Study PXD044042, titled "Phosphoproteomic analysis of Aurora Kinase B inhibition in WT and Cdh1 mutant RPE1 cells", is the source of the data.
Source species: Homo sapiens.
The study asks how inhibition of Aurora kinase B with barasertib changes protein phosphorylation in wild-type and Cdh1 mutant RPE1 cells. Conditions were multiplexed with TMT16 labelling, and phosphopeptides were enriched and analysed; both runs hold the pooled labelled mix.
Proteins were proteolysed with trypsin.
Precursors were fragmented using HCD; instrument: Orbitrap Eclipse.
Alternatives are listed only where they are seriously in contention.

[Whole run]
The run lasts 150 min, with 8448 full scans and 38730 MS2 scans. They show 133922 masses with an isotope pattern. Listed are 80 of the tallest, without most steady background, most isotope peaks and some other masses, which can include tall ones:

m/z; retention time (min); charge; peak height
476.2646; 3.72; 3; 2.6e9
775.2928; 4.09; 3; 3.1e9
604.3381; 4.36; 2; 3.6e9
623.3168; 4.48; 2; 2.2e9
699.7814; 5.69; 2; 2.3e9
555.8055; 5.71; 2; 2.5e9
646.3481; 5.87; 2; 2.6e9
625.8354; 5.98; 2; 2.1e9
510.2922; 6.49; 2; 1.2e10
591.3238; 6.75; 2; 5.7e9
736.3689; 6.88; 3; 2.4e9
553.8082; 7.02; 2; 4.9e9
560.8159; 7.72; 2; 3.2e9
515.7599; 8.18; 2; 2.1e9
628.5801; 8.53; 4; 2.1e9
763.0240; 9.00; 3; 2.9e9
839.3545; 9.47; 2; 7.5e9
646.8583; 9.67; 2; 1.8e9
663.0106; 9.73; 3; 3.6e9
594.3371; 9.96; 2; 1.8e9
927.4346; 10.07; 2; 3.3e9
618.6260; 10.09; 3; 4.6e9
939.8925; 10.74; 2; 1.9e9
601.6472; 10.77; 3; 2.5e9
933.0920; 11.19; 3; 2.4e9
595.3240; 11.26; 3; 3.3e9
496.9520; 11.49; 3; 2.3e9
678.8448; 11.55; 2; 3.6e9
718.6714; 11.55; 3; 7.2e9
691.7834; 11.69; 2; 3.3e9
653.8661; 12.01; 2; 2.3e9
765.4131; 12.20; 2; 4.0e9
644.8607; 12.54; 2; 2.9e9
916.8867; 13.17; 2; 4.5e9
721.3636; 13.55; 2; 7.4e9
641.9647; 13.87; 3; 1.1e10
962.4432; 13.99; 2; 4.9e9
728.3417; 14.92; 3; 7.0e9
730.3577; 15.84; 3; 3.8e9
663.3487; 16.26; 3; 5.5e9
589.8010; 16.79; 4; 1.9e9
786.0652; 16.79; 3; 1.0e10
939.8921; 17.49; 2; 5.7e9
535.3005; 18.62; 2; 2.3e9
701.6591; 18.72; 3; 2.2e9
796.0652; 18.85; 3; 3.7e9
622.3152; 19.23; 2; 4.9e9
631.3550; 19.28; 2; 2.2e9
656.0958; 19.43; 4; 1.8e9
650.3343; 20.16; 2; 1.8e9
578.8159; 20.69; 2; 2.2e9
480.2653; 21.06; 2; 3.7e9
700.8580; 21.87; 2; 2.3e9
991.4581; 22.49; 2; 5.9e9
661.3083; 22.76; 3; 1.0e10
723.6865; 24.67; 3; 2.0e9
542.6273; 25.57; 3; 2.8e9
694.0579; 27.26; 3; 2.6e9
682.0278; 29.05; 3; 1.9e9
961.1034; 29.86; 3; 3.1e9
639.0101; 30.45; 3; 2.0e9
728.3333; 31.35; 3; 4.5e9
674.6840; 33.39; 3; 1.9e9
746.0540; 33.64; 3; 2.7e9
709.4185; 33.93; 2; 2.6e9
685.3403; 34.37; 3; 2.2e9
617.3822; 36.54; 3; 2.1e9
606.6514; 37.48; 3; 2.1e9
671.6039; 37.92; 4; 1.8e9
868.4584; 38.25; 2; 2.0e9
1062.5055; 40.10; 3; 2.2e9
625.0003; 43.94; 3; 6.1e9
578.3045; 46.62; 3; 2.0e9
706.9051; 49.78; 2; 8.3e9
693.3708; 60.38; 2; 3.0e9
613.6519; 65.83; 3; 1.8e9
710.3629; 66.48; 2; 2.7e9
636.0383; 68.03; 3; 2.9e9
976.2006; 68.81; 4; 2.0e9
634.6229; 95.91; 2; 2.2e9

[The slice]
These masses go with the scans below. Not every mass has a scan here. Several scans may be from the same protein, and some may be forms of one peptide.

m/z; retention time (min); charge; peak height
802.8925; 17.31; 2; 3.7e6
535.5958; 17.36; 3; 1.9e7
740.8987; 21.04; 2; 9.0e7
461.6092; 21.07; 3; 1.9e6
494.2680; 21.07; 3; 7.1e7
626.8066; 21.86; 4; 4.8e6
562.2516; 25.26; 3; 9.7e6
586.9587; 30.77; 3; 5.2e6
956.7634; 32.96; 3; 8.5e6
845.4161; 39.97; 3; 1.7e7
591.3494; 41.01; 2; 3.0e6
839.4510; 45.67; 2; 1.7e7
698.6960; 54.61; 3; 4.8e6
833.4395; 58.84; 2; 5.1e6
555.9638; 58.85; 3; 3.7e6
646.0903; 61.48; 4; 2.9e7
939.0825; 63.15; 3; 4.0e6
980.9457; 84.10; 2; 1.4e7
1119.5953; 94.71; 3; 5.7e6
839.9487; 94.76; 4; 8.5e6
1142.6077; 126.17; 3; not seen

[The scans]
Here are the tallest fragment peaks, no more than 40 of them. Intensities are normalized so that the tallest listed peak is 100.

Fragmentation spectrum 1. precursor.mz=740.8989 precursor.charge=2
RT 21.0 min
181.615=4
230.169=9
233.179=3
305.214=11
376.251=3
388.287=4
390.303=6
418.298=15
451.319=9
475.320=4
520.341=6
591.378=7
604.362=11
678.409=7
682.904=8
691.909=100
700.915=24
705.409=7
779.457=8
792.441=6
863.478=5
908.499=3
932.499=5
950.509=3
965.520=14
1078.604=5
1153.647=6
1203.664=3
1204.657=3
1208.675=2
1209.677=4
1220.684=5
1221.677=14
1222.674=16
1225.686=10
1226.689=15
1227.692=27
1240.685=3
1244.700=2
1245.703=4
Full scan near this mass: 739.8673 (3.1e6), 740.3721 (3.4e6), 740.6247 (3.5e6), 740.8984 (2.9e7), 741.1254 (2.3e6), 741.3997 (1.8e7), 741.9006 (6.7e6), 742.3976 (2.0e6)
Candidate: [TMTpro]-LGETSAS[Phospho]K[TMTpro]
Posterior probability: 99%
Source protein: Oxytocin receptor (OXTR, P30559)
Matched peaks: 691.909 precursor-H3PO4^2, 418.298 b_1, 965.520 y_7-H3PO4, 604.362 b_3, 305.214 tag ion, 451.319 y_1, 779.457 y_5-H3PO4, 678.409 y_4-H3PO4, 705.409 b_4, 591.378 y_3-H3PO4, 390.303 a_1, 792.441 b_5, 520.341 y_2-H3PO4, 932.499 b_7-H3PO4, 863.478 b_6, 475.320 b_2, 908.499 y_6-H3PO4

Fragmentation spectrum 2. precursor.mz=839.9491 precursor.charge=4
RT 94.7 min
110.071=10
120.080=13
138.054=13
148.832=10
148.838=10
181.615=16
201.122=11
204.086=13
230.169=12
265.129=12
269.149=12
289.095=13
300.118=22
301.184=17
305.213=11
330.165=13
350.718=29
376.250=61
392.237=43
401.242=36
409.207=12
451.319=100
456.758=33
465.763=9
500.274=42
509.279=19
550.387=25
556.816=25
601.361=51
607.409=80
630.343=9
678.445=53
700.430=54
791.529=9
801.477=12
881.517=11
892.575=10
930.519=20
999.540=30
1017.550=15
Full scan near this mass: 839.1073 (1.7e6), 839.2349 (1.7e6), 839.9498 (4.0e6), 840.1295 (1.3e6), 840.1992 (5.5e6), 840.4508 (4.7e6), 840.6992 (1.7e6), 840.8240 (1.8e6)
Candidate: [TMTpro]-APQVTESIESSELVTTC[Carbamidomethyl]QAETLAGVK[TMTpro]
Posterior probability: 90%
Source protein: A-kinase anchor protein 12 (AKAP12, Q02952)
Matched peaks: 451.319 y_1, 607.409 y_3, 376.250 b_1, 700.430 b_4, 678.445 y_4, 601.361 b_3, 999.540 b_7-H2O, 550.387 y_2, 930.519 b_6, 1017.550 b_7, 330.165 VTE internal, 289.095 C[Carbamidomethyl]Q internal, 801.477 b_5, 305.213 tag ion, 201.122 VT internal, 892.575 y_6, 791.529 y_5

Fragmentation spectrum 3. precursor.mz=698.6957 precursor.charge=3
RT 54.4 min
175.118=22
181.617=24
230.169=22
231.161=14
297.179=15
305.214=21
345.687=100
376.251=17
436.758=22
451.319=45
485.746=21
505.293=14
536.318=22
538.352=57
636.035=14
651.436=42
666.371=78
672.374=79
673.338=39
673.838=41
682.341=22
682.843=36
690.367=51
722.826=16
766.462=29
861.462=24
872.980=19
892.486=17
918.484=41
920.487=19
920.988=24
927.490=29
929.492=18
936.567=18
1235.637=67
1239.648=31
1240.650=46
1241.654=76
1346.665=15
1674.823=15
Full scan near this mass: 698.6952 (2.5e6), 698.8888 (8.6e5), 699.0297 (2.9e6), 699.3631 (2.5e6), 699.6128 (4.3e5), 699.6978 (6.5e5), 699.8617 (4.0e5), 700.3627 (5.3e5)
Candidate: [TMTpro]-RC[Carbamidomethyl]S[Phospho]PLC[Carbamidomethyl]GLDLSK[TMTpro]
Posterior probability: 99%
Source protein: Hypermethylated in cancer 1 protein (HIC1, Q14526)
Matched peaks: 345.687 b_3-H3PO4^2, 538.352 y_2, 690.367 b_3-H3PO4, 451.319 y_1, 651.436 y_3, 673.838 b_9-H3PO4^2 13C, 673.338 b_9-H3PO4^2, 766.462 y_4, 305.214 tag ion, 936.567 y_6, 231.161 b_1^2

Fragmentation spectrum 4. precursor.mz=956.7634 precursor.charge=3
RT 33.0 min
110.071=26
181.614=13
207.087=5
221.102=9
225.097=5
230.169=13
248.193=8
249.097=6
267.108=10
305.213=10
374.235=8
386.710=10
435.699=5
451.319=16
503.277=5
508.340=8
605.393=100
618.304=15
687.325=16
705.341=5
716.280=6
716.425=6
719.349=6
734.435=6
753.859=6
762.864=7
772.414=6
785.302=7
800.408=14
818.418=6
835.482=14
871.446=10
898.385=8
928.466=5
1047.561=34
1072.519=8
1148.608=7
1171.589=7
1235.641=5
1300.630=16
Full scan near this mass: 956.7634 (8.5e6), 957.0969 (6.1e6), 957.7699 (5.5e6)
Candidate: [TMTpro]-S[Phospho]EDSIAGS[Phospho]GVEHSTPDTEPGK[TMTpro]
Posterior probability: 85%
Alternative assignments: [TMTpro]-S[Phospho]EDS[Phospho]IAGSGVEHSTPDTEPGK[TMTpro] (5%)
The fragments leave the site open.
Source protein: A-kinase anchor protein 12 (AKAP12, Q02952)
Matched peaks, assuming the first: 605.393 y_3, 1047.561 y_7, 110.071 imm(H), 451.319 y_1, 618.304 b_3-H3PO4, 835.482 y_5, 267.108 EH internal, 305.213 tag ion, 898.385 b_5-H2O, 508.340 y_2, 1148.608 y_8, 785.302 b_4-H2O, 818.418 b_5-H3PO4, 734.435 y_4, 716.425 y_4-H2O, 716.280 b_3, 249.097 EH-H2O internal, 503.277 b_2-H3PO4, 1235.641 y_9, 705.341 b_4-H3PO4, 207.087 HS-H2O internal, 225.097 HS internal

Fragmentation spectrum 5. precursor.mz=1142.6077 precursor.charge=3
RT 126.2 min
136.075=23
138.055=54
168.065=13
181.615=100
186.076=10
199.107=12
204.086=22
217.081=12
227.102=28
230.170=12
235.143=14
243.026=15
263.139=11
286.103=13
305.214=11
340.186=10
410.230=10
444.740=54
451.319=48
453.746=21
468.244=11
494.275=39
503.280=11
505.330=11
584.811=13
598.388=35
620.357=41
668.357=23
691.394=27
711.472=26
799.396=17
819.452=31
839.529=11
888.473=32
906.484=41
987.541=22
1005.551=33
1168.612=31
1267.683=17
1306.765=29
Candidate: [TMTpro]-SLDAQSVYVATDSESYVPELQQLFK[TMTpro]
Posterior probability: 99%
Source protein: GDP-fucose protein O-fucosyltransferase 1 (POFUT1, Q9H488)
Matched peaks: 451.319 y_1, 620.357 b_3, 906.484 b_6, 598.388 y_2, 1005.551 b_7, 888.473 b_6-H2O, 1168.612 b_8, 819.452 b_5, 1306.765 y_8, 227.102 PE internal, 691.394 b_4, 711.472 y_3, 136.075 imm(Y), 987.541 b_7-H2O, 1267.683 b_9, 235.143 VY-CO internal, 199.107 PE-CO internal, 217.081 TD internal, 305.214 tag ion, 505.330 b_2, 468.244 PELQ internal, 263.139 VY internal, 839.529 y_4, 340.186 PEL internal

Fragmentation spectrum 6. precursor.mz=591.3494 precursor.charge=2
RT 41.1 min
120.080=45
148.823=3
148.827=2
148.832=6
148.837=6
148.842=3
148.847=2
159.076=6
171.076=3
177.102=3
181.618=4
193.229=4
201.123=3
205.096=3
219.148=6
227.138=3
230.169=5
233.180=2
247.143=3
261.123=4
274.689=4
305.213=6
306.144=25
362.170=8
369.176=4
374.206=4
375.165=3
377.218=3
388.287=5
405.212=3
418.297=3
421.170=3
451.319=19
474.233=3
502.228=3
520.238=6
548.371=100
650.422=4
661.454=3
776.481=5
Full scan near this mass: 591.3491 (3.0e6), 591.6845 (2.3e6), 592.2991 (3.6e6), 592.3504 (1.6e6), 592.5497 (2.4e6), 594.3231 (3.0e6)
Candidate: [Acetyl]-MSFLLPK[TMTpro]
Posterior probability: 30%
Source protein: Thioredoxin-like protein 4B (TXNL4B, Q9NX01), if the peptide is right
Matched peaks: 548.371 y_2, 120.080 imm(F), 451.319 y_1, 305.213 tag ion, 661.454 y_3

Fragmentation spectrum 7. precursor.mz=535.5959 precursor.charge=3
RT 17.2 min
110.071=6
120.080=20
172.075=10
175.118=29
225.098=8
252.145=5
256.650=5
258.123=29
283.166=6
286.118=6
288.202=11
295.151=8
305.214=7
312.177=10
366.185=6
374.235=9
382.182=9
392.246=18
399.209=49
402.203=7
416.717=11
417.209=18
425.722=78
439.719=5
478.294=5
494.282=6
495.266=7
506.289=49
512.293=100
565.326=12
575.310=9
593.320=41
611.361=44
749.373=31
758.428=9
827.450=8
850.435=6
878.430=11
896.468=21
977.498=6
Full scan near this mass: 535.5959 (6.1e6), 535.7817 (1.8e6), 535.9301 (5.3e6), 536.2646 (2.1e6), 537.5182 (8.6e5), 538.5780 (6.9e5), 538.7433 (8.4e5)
Candidate: [TMTpro]-SNSSS[Phospho]FVLSHR
Posterior probability: 85%
Alternative assignments: [TMTpro]-SNSS[Phospho]SFVLSHR (10%)
The fragments leave the site open.
Source protein: Oxytocin receptor (OXTR, P30559)
Matched peaks, assuming the first: 512.293 y_4, 399.209 y_3, 506.289 b_2, 611.361 y_5, 593.320 b_3, 749.373 b_5-H3PO4, 175.118 y_1, 120.080 imm(F), 392.246 b_1, 565.326 a_3, 312.177 y_2, 758.428 y_6, 382.182 y_3-NH3, 575.310 b_3-H2O, 827.450 y_7-H3PO4, 295.151 y_2-NH3, 225.098 SH internal, 495.266 y_4-NH3, 305.214 tag ion, 110.071 imm(H), 494.282 y_4-H2O, 478.294 a_2, 256.650 y_4^2

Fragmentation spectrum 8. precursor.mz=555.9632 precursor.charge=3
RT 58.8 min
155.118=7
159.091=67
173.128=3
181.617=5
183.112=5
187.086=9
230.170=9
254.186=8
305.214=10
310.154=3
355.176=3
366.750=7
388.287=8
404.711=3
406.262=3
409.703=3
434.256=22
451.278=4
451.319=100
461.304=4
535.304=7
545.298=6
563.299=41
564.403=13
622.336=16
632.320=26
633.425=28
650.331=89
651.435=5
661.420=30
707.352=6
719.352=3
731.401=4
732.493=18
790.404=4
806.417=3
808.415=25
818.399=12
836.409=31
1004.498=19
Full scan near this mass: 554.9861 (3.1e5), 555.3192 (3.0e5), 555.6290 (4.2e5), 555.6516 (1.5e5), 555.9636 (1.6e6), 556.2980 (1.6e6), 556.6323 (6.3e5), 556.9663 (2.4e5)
Candidate: [TMTpro]-EESWVS[Phospho]IK[TMTpro]
Posterior probability: 99%
Source protein: A-kinase anchor protein 12 (AKAP12, Q02952)
Matched peaks: 451.319 y_1, 650.331 b_3, 159.091 imm(W), 563.299 b_2, 836.409 b_4, 633.425 y_3-H3PO4, 632.320 b_3-H2O, 808.415 a_4, 434.256 b_1, 1004.498 b_6-H3PO4, 732.493 y_4-H3PO4, 622.336 a_3, 564.403 y_2, 818.399 b_4-H2O, 305.214 tag ion, 535.304 a_2, 366.750 y_4-H3PO4^2, 731.401 y_3, 406.262 a_1

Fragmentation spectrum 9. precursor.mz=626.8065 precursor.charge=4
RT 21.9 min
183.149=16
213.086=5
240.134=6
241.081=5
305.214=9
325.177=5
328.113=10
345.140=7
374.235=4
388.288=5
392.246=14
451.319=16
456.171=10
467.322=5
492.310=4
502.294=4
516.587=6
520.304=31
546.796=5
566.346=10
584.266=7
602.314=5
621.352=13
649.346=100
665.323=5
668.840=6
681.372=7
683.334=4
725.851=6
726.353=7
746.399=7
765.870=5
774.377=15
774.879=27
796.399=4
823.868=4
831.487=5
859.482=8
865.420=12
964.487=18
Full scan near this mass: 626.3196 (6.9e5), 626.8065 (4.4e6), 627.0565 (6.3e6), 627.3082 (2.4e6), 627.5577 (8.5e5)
Candidate: [TMTpro]-TEC[Carbamidomethyl]DK[TMTpro]QTC[Carbamidomethyl]M[Oxidation]C[Carbamidomethyl]DK[TMTpro]
Posterior probability: 20%
Alternative assignments: [TMTpro]-AGSEPRSGTN[Deamidated]SPPPPFSDWGR (10%)
Matched peaks, assuming the first: 451.319 y_1, 566.346 y_2, 305.214 tag ion

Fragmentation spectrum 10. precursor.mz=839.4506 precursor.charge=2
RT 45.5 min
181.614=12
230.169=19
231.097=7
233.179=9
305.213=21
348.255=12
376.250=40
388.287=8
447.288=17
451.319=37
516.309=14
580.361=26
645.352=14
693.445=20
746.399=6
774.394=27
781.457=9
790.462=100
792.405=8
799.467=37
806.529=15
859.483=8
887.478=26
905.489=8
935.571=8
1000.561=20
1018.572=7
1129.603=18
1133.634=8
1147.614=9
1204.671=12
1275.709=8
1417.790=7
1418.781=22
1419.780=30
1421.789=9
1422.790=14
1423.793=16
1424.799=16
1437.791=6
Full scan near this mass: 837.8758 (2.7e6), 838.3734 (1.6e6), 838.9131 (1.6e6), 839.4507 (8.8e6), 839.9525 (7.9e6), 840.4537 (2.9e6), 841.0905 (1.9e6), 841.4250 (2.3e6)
Candidate: [TMTpro]-AAS[Phospho]EELLEK[TMTpro]
Posterior probability: 99%
Source protein: FYVE, RhoGEF and PH domain-containing protein 6 (FGD6, Q6ZV73)
Matched peaks: 790.462 precursor-H3PO4^2, 376.250 b_1, 451.319 y_1, 774.394 b_5-H3PO4, 580.361 y_2, 887.478 b_6-H3PO4, 305.213 tag ion, 693.445 y_3, 1000.561 b_7-H3PO4, 1129.603 b_8-H3PO4, 447.288 b_2, 806.529 y_4, 516.309 b_3-H3PO4, 645.352 b_4-H3PO4, 1204.671 y_8-H3PO4, 348.255 a_1, 1133.634 y_7-H3PO4, 935.571 y_5

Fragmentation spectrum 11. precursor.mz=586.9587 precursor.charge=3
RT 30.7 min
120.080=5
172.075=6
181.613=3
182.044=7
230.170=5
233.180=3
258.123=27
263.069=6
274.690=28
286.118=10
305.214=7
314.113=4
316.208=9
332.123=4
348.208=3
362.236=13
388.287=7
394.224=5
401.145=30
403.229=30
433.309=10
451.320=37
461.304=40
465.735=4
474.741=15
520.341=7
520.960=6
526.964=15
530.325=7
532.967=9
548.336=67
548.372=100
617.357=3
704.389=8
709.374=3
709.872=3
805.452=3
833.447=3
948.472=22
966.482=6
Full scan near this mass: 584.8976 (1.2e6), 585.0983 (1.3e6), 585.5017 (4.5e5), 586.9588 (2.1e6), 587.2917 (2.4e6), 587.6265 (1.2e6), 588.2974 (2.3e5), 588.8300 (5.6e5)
Candidate: [TMTpro]-GVSSS[Phospho]FDM[Oxidation]PK[TMTpro]
Posterior probability: 70%
Alternative assignments: [TMTpro]-GVSS[Phospho]SFDM[Oxidation]PK[TMTpro] (25%)
The fragments leave the site open.
Source protein: FYVE, RhoGEF and PH domain-containing protein 6 (FGD6, Q6ZV73)
Matched peaks, assuming the first: 548.372 y_2, 548.336 b_3, 461.304 b_2, 451.320 y_1, 274.690 y_2^2, 362.236 b_1, 433.309 a_2, 316.208 y_3-CH4SO^2, 704.389 b_5-H3PO4, 530.325 b_3-H2O, 520.341 a_3, 305.214 tag ion, 263.069 DM[Oxidation] internal, 966.482 b_7-H3PO4, 120.080 imm(F), 348.208 y_3^2, 617.357 b_4-H2O

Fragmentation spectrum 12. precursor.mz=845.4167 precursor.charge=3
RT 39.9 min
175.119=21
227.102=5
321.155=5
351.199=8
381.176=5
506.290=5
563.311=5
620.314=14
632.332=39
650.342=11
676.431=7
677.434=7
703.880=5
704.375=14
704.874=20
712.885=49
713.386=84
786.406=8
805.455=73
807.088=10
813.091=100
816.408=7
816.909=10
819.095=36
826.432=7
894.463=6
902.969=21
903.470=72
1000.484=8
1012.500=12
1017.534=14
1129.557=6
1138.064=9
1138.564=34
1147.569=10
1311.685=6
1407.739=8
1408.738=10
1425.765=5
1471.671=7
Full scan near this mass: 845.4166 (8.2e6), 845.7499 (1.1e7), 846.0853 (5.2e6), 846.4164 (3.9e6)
Candidate: [TMTpro]-GGSGS[Phospho]PGPEPPGRPDGPSLLYR
Posterior probability: 90%
Source protein: Hypermethylated in cancer 1 protein (HIC1, Q14526)
Matched peaks: 713.386 y_13^2 13C, 805.455 y_7, 712.885 y_13^2, 632.332 b_5-H3PO4, 175.119 y_1, 902.969 y_17^2, 704.874 y_13-NH3^2 13C, 1017.534 y_9, 620.314 PPGRPD internal, 704.375 y_13-NH3^2, 1012.500 b_9-H3PO4, 1408.738 y_13-NH3 13C, 816.909 b_15-H3PO4^2 13C, 1407.739 y_13-NH3, 786.406 b_7-H3PO4, 816.408 b_15-H3PO4^2, 894.463 y_17-NH3^2, 381.176 PGPE internal, 563.311 b_4, 321.155 y_2-NH3, 703.880 y_13-H2O^2, 227.102 PE internal, 506.290 b_3

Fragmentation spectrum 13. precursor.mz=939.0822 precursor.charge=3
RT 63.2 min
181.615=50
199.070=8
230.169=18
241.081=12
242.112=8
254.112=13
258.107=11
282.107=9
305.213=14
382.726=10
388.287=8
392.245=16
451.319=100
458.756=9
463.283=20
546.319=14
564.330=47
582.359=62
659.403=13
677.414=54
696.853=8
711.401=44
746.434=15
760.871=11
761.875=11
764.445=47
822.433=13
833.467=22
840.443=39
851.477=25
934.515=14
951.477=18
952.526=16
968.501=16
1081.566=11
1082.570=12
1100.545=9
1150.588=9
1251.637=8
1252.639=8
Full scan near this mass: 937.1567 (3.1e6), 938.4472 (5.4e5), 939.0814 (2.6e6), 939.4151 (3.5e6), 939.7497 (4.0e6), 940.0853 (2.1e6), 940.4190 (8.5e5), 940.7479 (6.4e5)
Candidate: [TMTpro]-SATLSSTES[Phospho]TAS[Phospho]EMQEEMK[TMTpro]
Posterior probability: 70%
Alternative assignments: [TMTpro]-SATLSSTEST[Phospho]AS[Phospho]EMQEEMK[TMTpro] (20%); [TMTpro]-SATLSSTES[Phospho]T[Phospho]ASEMQEEMK[TMTpro] (5%)
The fragments leave the site open.
Source protein: A-kinase anchor protein 12 (AKAP12, Q02952)
Matched peaks, assuming the first: 451.319 y_1, 582.359 y_2, 677.414 b_4, 564.330 b_3, 764.445 b_5, 711.401 y_3, 840.443 y_4, 851.477 b_6, 833.467 b_6-H2O, 463.283 b_2, 951.477 y_5-NH3, 392.245 b_1, 952.526 b_7, 968.501 y_5, 746.434 b_5-H2O, 305.213 tag ion, 934.515 b_7-H2O, 546.319 b_3-H2O, 659.403 b_4-H2O, 822.433 y_4-H2O, 1082.570 b_8 13C, 1081.566 b_8, 258.107 QE internal, 1150.588 b_9-H3PO4, 1252.639 b_10-H3PO4 13C, 1251.637 b_10-H3PO4

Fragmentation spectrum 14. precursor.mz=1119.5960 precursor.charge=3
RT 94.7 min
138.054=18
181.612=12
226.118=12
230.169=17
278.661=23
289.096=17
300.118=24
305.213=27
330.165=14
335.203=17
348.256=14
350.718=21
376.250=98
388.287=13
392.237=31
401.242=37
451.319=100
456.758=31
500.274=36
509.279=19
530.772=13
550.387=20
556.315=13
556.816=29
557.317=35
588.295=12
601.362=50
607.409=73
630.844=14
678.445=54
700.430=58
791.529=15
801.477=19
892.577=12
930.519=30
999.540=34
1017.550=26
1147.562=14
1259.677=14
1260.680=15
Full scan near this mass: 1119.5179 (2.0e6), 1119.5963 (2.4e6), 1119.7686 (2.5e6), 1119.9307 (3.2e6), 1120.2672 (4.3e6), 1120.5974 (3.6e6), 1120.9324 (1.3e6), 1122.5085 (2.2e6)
The same neutral mass as scan 2, at another charge and at about the same time. Recurring here: scan 2's b_6, b_7, y_1, y_2, y_3, y_4, y_5 and y_6.
Candidate: [TMTpro]-APQVTESIESSELVTTC[Carbamidomethyl]QAETLAGVK[TMTpro]
Posterior probability: 99%
Source protein: A-kinase anchor protein 12 (AKAP12, Q02952)
Matched peaks: 451.319 y_1, 376.250 b_1, 607.409 y_3, 700.430 b_4, 678.445 y_4, 601.362 b_3, 999.540 b_7-H2O, 930.519 b_6, 305.213 tag ion, 1017.550 b_7, 550.387 y_2, 801.477 b_5, 289.096 C[Carbamidomethyl]Q internal, 791.529 y_5, 1260.680 b_9 13C, 330.165 VTE internal, 348.256 a_1, 1259.677 b_9, 892.577 y_6, 226.118 PQ internal

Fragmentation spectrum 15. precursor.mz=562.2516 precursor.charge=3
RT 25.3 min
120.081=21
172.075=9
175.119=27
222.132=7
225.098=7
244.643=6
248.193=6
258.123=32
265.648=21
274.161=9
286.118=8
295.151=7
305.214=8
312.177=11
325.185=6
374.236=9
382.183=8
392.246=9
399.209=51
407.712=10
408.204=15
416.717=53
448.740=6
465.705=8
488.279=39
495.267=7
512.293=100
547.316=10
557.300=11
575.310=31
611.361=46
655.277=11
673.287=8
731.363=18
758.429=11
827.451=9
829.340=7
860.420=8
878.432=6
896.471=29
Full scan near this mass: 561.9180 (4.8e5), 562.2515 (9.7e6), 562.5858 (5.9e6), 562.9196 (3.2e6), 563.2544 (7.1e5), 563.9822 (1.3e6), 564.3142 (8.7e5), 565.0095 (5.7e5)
Compared with scan 7, the neutral mass is about 79.97 Da heavier. Recurring here: scan 7's y_1, y_2, y_3, y_4, y_5 and y_6. Moved by the same mass: scan 7's b_3 to 673.287.
Candidate: [TMTpro]-S[Phospho]NSSS[Phospho]FVLSHR
Posterior probability: 80%
Alternative assignments: [TMTpro]-S[Phospho]NSS[Phospho]SFVLSHR (10%); [TMTpro]-SNS[Phospho]SS[Phospho]FVLSHR (5%)
The fragments leave the site open.
Source protein: Oxytocin receptor (OXTR, P30559)
Matched peaks, assuming the first: 512.293 y_4, 399.209 y_3, 611.361 y_5, 488.279 b_2-H3PO4, 575.310 b_3-H3PO4, 175.119 y_1, 120.081 imm(F), 758.429 y_6, 655.277 b_3-H2O, 312.177 y_2, 827.451 y_7-H3PO4, 673.287 b_3, 305.214 tag ion, 382.183 y_3-NH3, 225.098 SH internal, 295.151 y_2-NH3, 495.267 y_4-NH3, 829.340 b_5-H3PO4

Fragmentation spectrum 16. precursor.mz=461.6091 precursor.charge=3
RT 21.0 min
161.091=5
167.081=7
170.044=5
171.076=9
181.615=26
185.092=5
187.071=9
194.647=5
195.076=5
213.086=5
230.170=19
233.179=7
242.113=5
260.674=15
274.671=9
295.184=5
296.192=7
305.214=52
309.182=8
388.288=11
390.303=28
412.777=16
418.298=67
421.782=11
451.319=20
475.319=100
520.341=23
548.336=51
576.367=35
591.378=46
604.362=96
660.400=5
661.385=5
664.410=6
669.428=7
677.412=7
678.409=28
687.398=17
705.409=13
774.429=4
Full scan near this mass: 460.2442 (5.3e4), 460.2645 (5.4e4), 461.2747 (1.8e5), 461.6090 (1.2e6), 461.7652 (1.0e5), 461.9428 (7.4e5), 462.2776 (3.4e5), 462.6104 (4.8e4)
Relative to scan 1, this peptide measures about 97.98 Da lighter. The peaks in common include that scan's b_1, b_2, b_3, b_4 and y_1.
Candidate: [TMTpro]-LGETSAS[Dehydrated]K[TMTpro]
Posterior probability: 90%
Source protein: Oxytocin receptor (OXTR, P30559)
Matched peaks: 475.319 b_2, 604.362 b_3, 418.298 b_1, 305.214 tag ion, 591.378 y_3, 576.367 a_3, 678.409 y_4, 390.303 a_1, 520.341 y_2, 451.319 y_1, 687.398 b_4-H2O, 260.674 y_2^2, 705.409 b_4, 187.071 GE internal, 296.192 y_3^2, 677.412 a_4, 660.400 y_4-H2O, 661.385 y_4-NH3, 774.429 b_5-H2O

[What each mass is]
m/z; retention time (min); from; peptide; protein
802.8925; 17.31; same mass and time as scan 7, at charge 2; [TMTpro]-SNSSS[Phospho]FVLSHR (site uncertain); OXTR
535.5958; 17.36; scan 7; [TMTpro]-SNSSS[Phospho]FVLSHR (site uncertain); OXTR
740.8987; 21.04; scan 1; [TMTpro]-LGETSAS[Phospho]K[TMTpro]; OXTR
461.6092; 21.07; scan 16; [TMTpro]-LGETSAS[Dehydrated]K[TMTpro]; OXTR
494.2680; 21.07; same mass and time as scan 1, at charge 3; [TMTpro]-LGETSAS[Phospho]K[TMTpro]; OXTR
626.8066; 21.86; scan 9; [TMTpro]-TEC[Carbamidomethyl]DK[TMTpro]QTC[Carbamidomethyl]M[Oxidation]C[Carbamidomethyl]DK[TMTpro] (only a guess); -
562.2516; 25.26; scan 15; [TMTpro]-S[Phospho]NSSS[Phospho]FVLSHR (site uncertain); OXTR
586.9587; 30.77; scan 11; [TMTpro]-GVSSS[Phospho]FDM[Oxidation]PK[TMTpro] (site uncertain); FGD6
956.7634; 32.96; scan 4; [TMTpro]-S[Phospho]EDSIAGS[Phospho]GVEHSTPDTEPGK[TMTpro] (site uncertain); AKAP12
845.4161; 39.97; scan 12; [TMTpro]-GGSGS[Phospho]PGPEPPGRPDGPSLLYR; HIC1
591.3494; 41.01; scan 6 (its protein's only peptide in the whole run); [Acetyl]-MSFLLPK[TMTpro] (only a guess); TXNL4B, if the peptide is right (rests on one peptide)
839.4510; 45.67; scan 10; [TMTpro]-AAS[Phospho]EELLEK[TMTpro]; FGD6
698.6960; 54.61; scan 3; [TMTpro]-RC[Carbamidomethyl]S[Phospho]PLC[Carbamidomethyl]GLDLSK[TMTpro]; HIC1
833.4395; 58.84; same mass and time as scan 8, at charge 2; [TMTpro]-EESWVS[Phospho]IK[TMTpro]; AKAP12
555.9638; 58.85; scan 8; [TMTpro]-EESWVS[Phospho]IK[TMTpro]; AKAP12
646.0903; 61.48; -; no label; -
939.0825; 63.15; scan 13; [TMTpro]-SATLSSTES[Phospho]TAS[Phospho]EMQEEMK[TMTpro] (site uncertain); AKAP12
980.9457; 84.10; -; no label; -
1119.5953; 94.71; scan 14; [TMTpro]-APQVTESIESSELVTTC[Carbamidomethyl]QAETLAGVK[TMTpro]; AKAP12
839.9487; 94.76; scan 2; [TMTpro]-APQVTESIESSELVTTC[Carbamidomethyl]QAETLAGVK[TMTpro]; AKAP12
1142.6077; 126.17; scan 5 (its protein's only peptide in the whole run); [TMTpro]-SLDAQSVYVATDSESYVPELQQLFK[TMTpro]; POFUT1 (rests on one peptide)

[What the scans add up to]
- Scans 1, 7, 15 and 16: 2 peptides of Oxytocin receptor (OXTR, P30559). These scans cover residues 357-364 and 366-376 of its 389 residues.
- Scans 2, 4, 8, 13 and 14: 4 peptides of A-kinase anchor protein 12 (AKAP12, Q02952). These scans cover residues 640-658, 780-808 and 1123-1148 of its 1782 residues.
- Scans 3 and 12: 2 peptides of Hypermethylated in cancer 1 protein (HIC1, Q14526). These scans cover residues 235-246 and 309-330 of its 733 residues.
- Scans 10 and 11: 2 peptides of FYVE, RhoGEF and PH domain-containing protein 6 (FGD6, Q6ZV73). These scans cover residues 513-521 and 550-559 of its 1430 residues.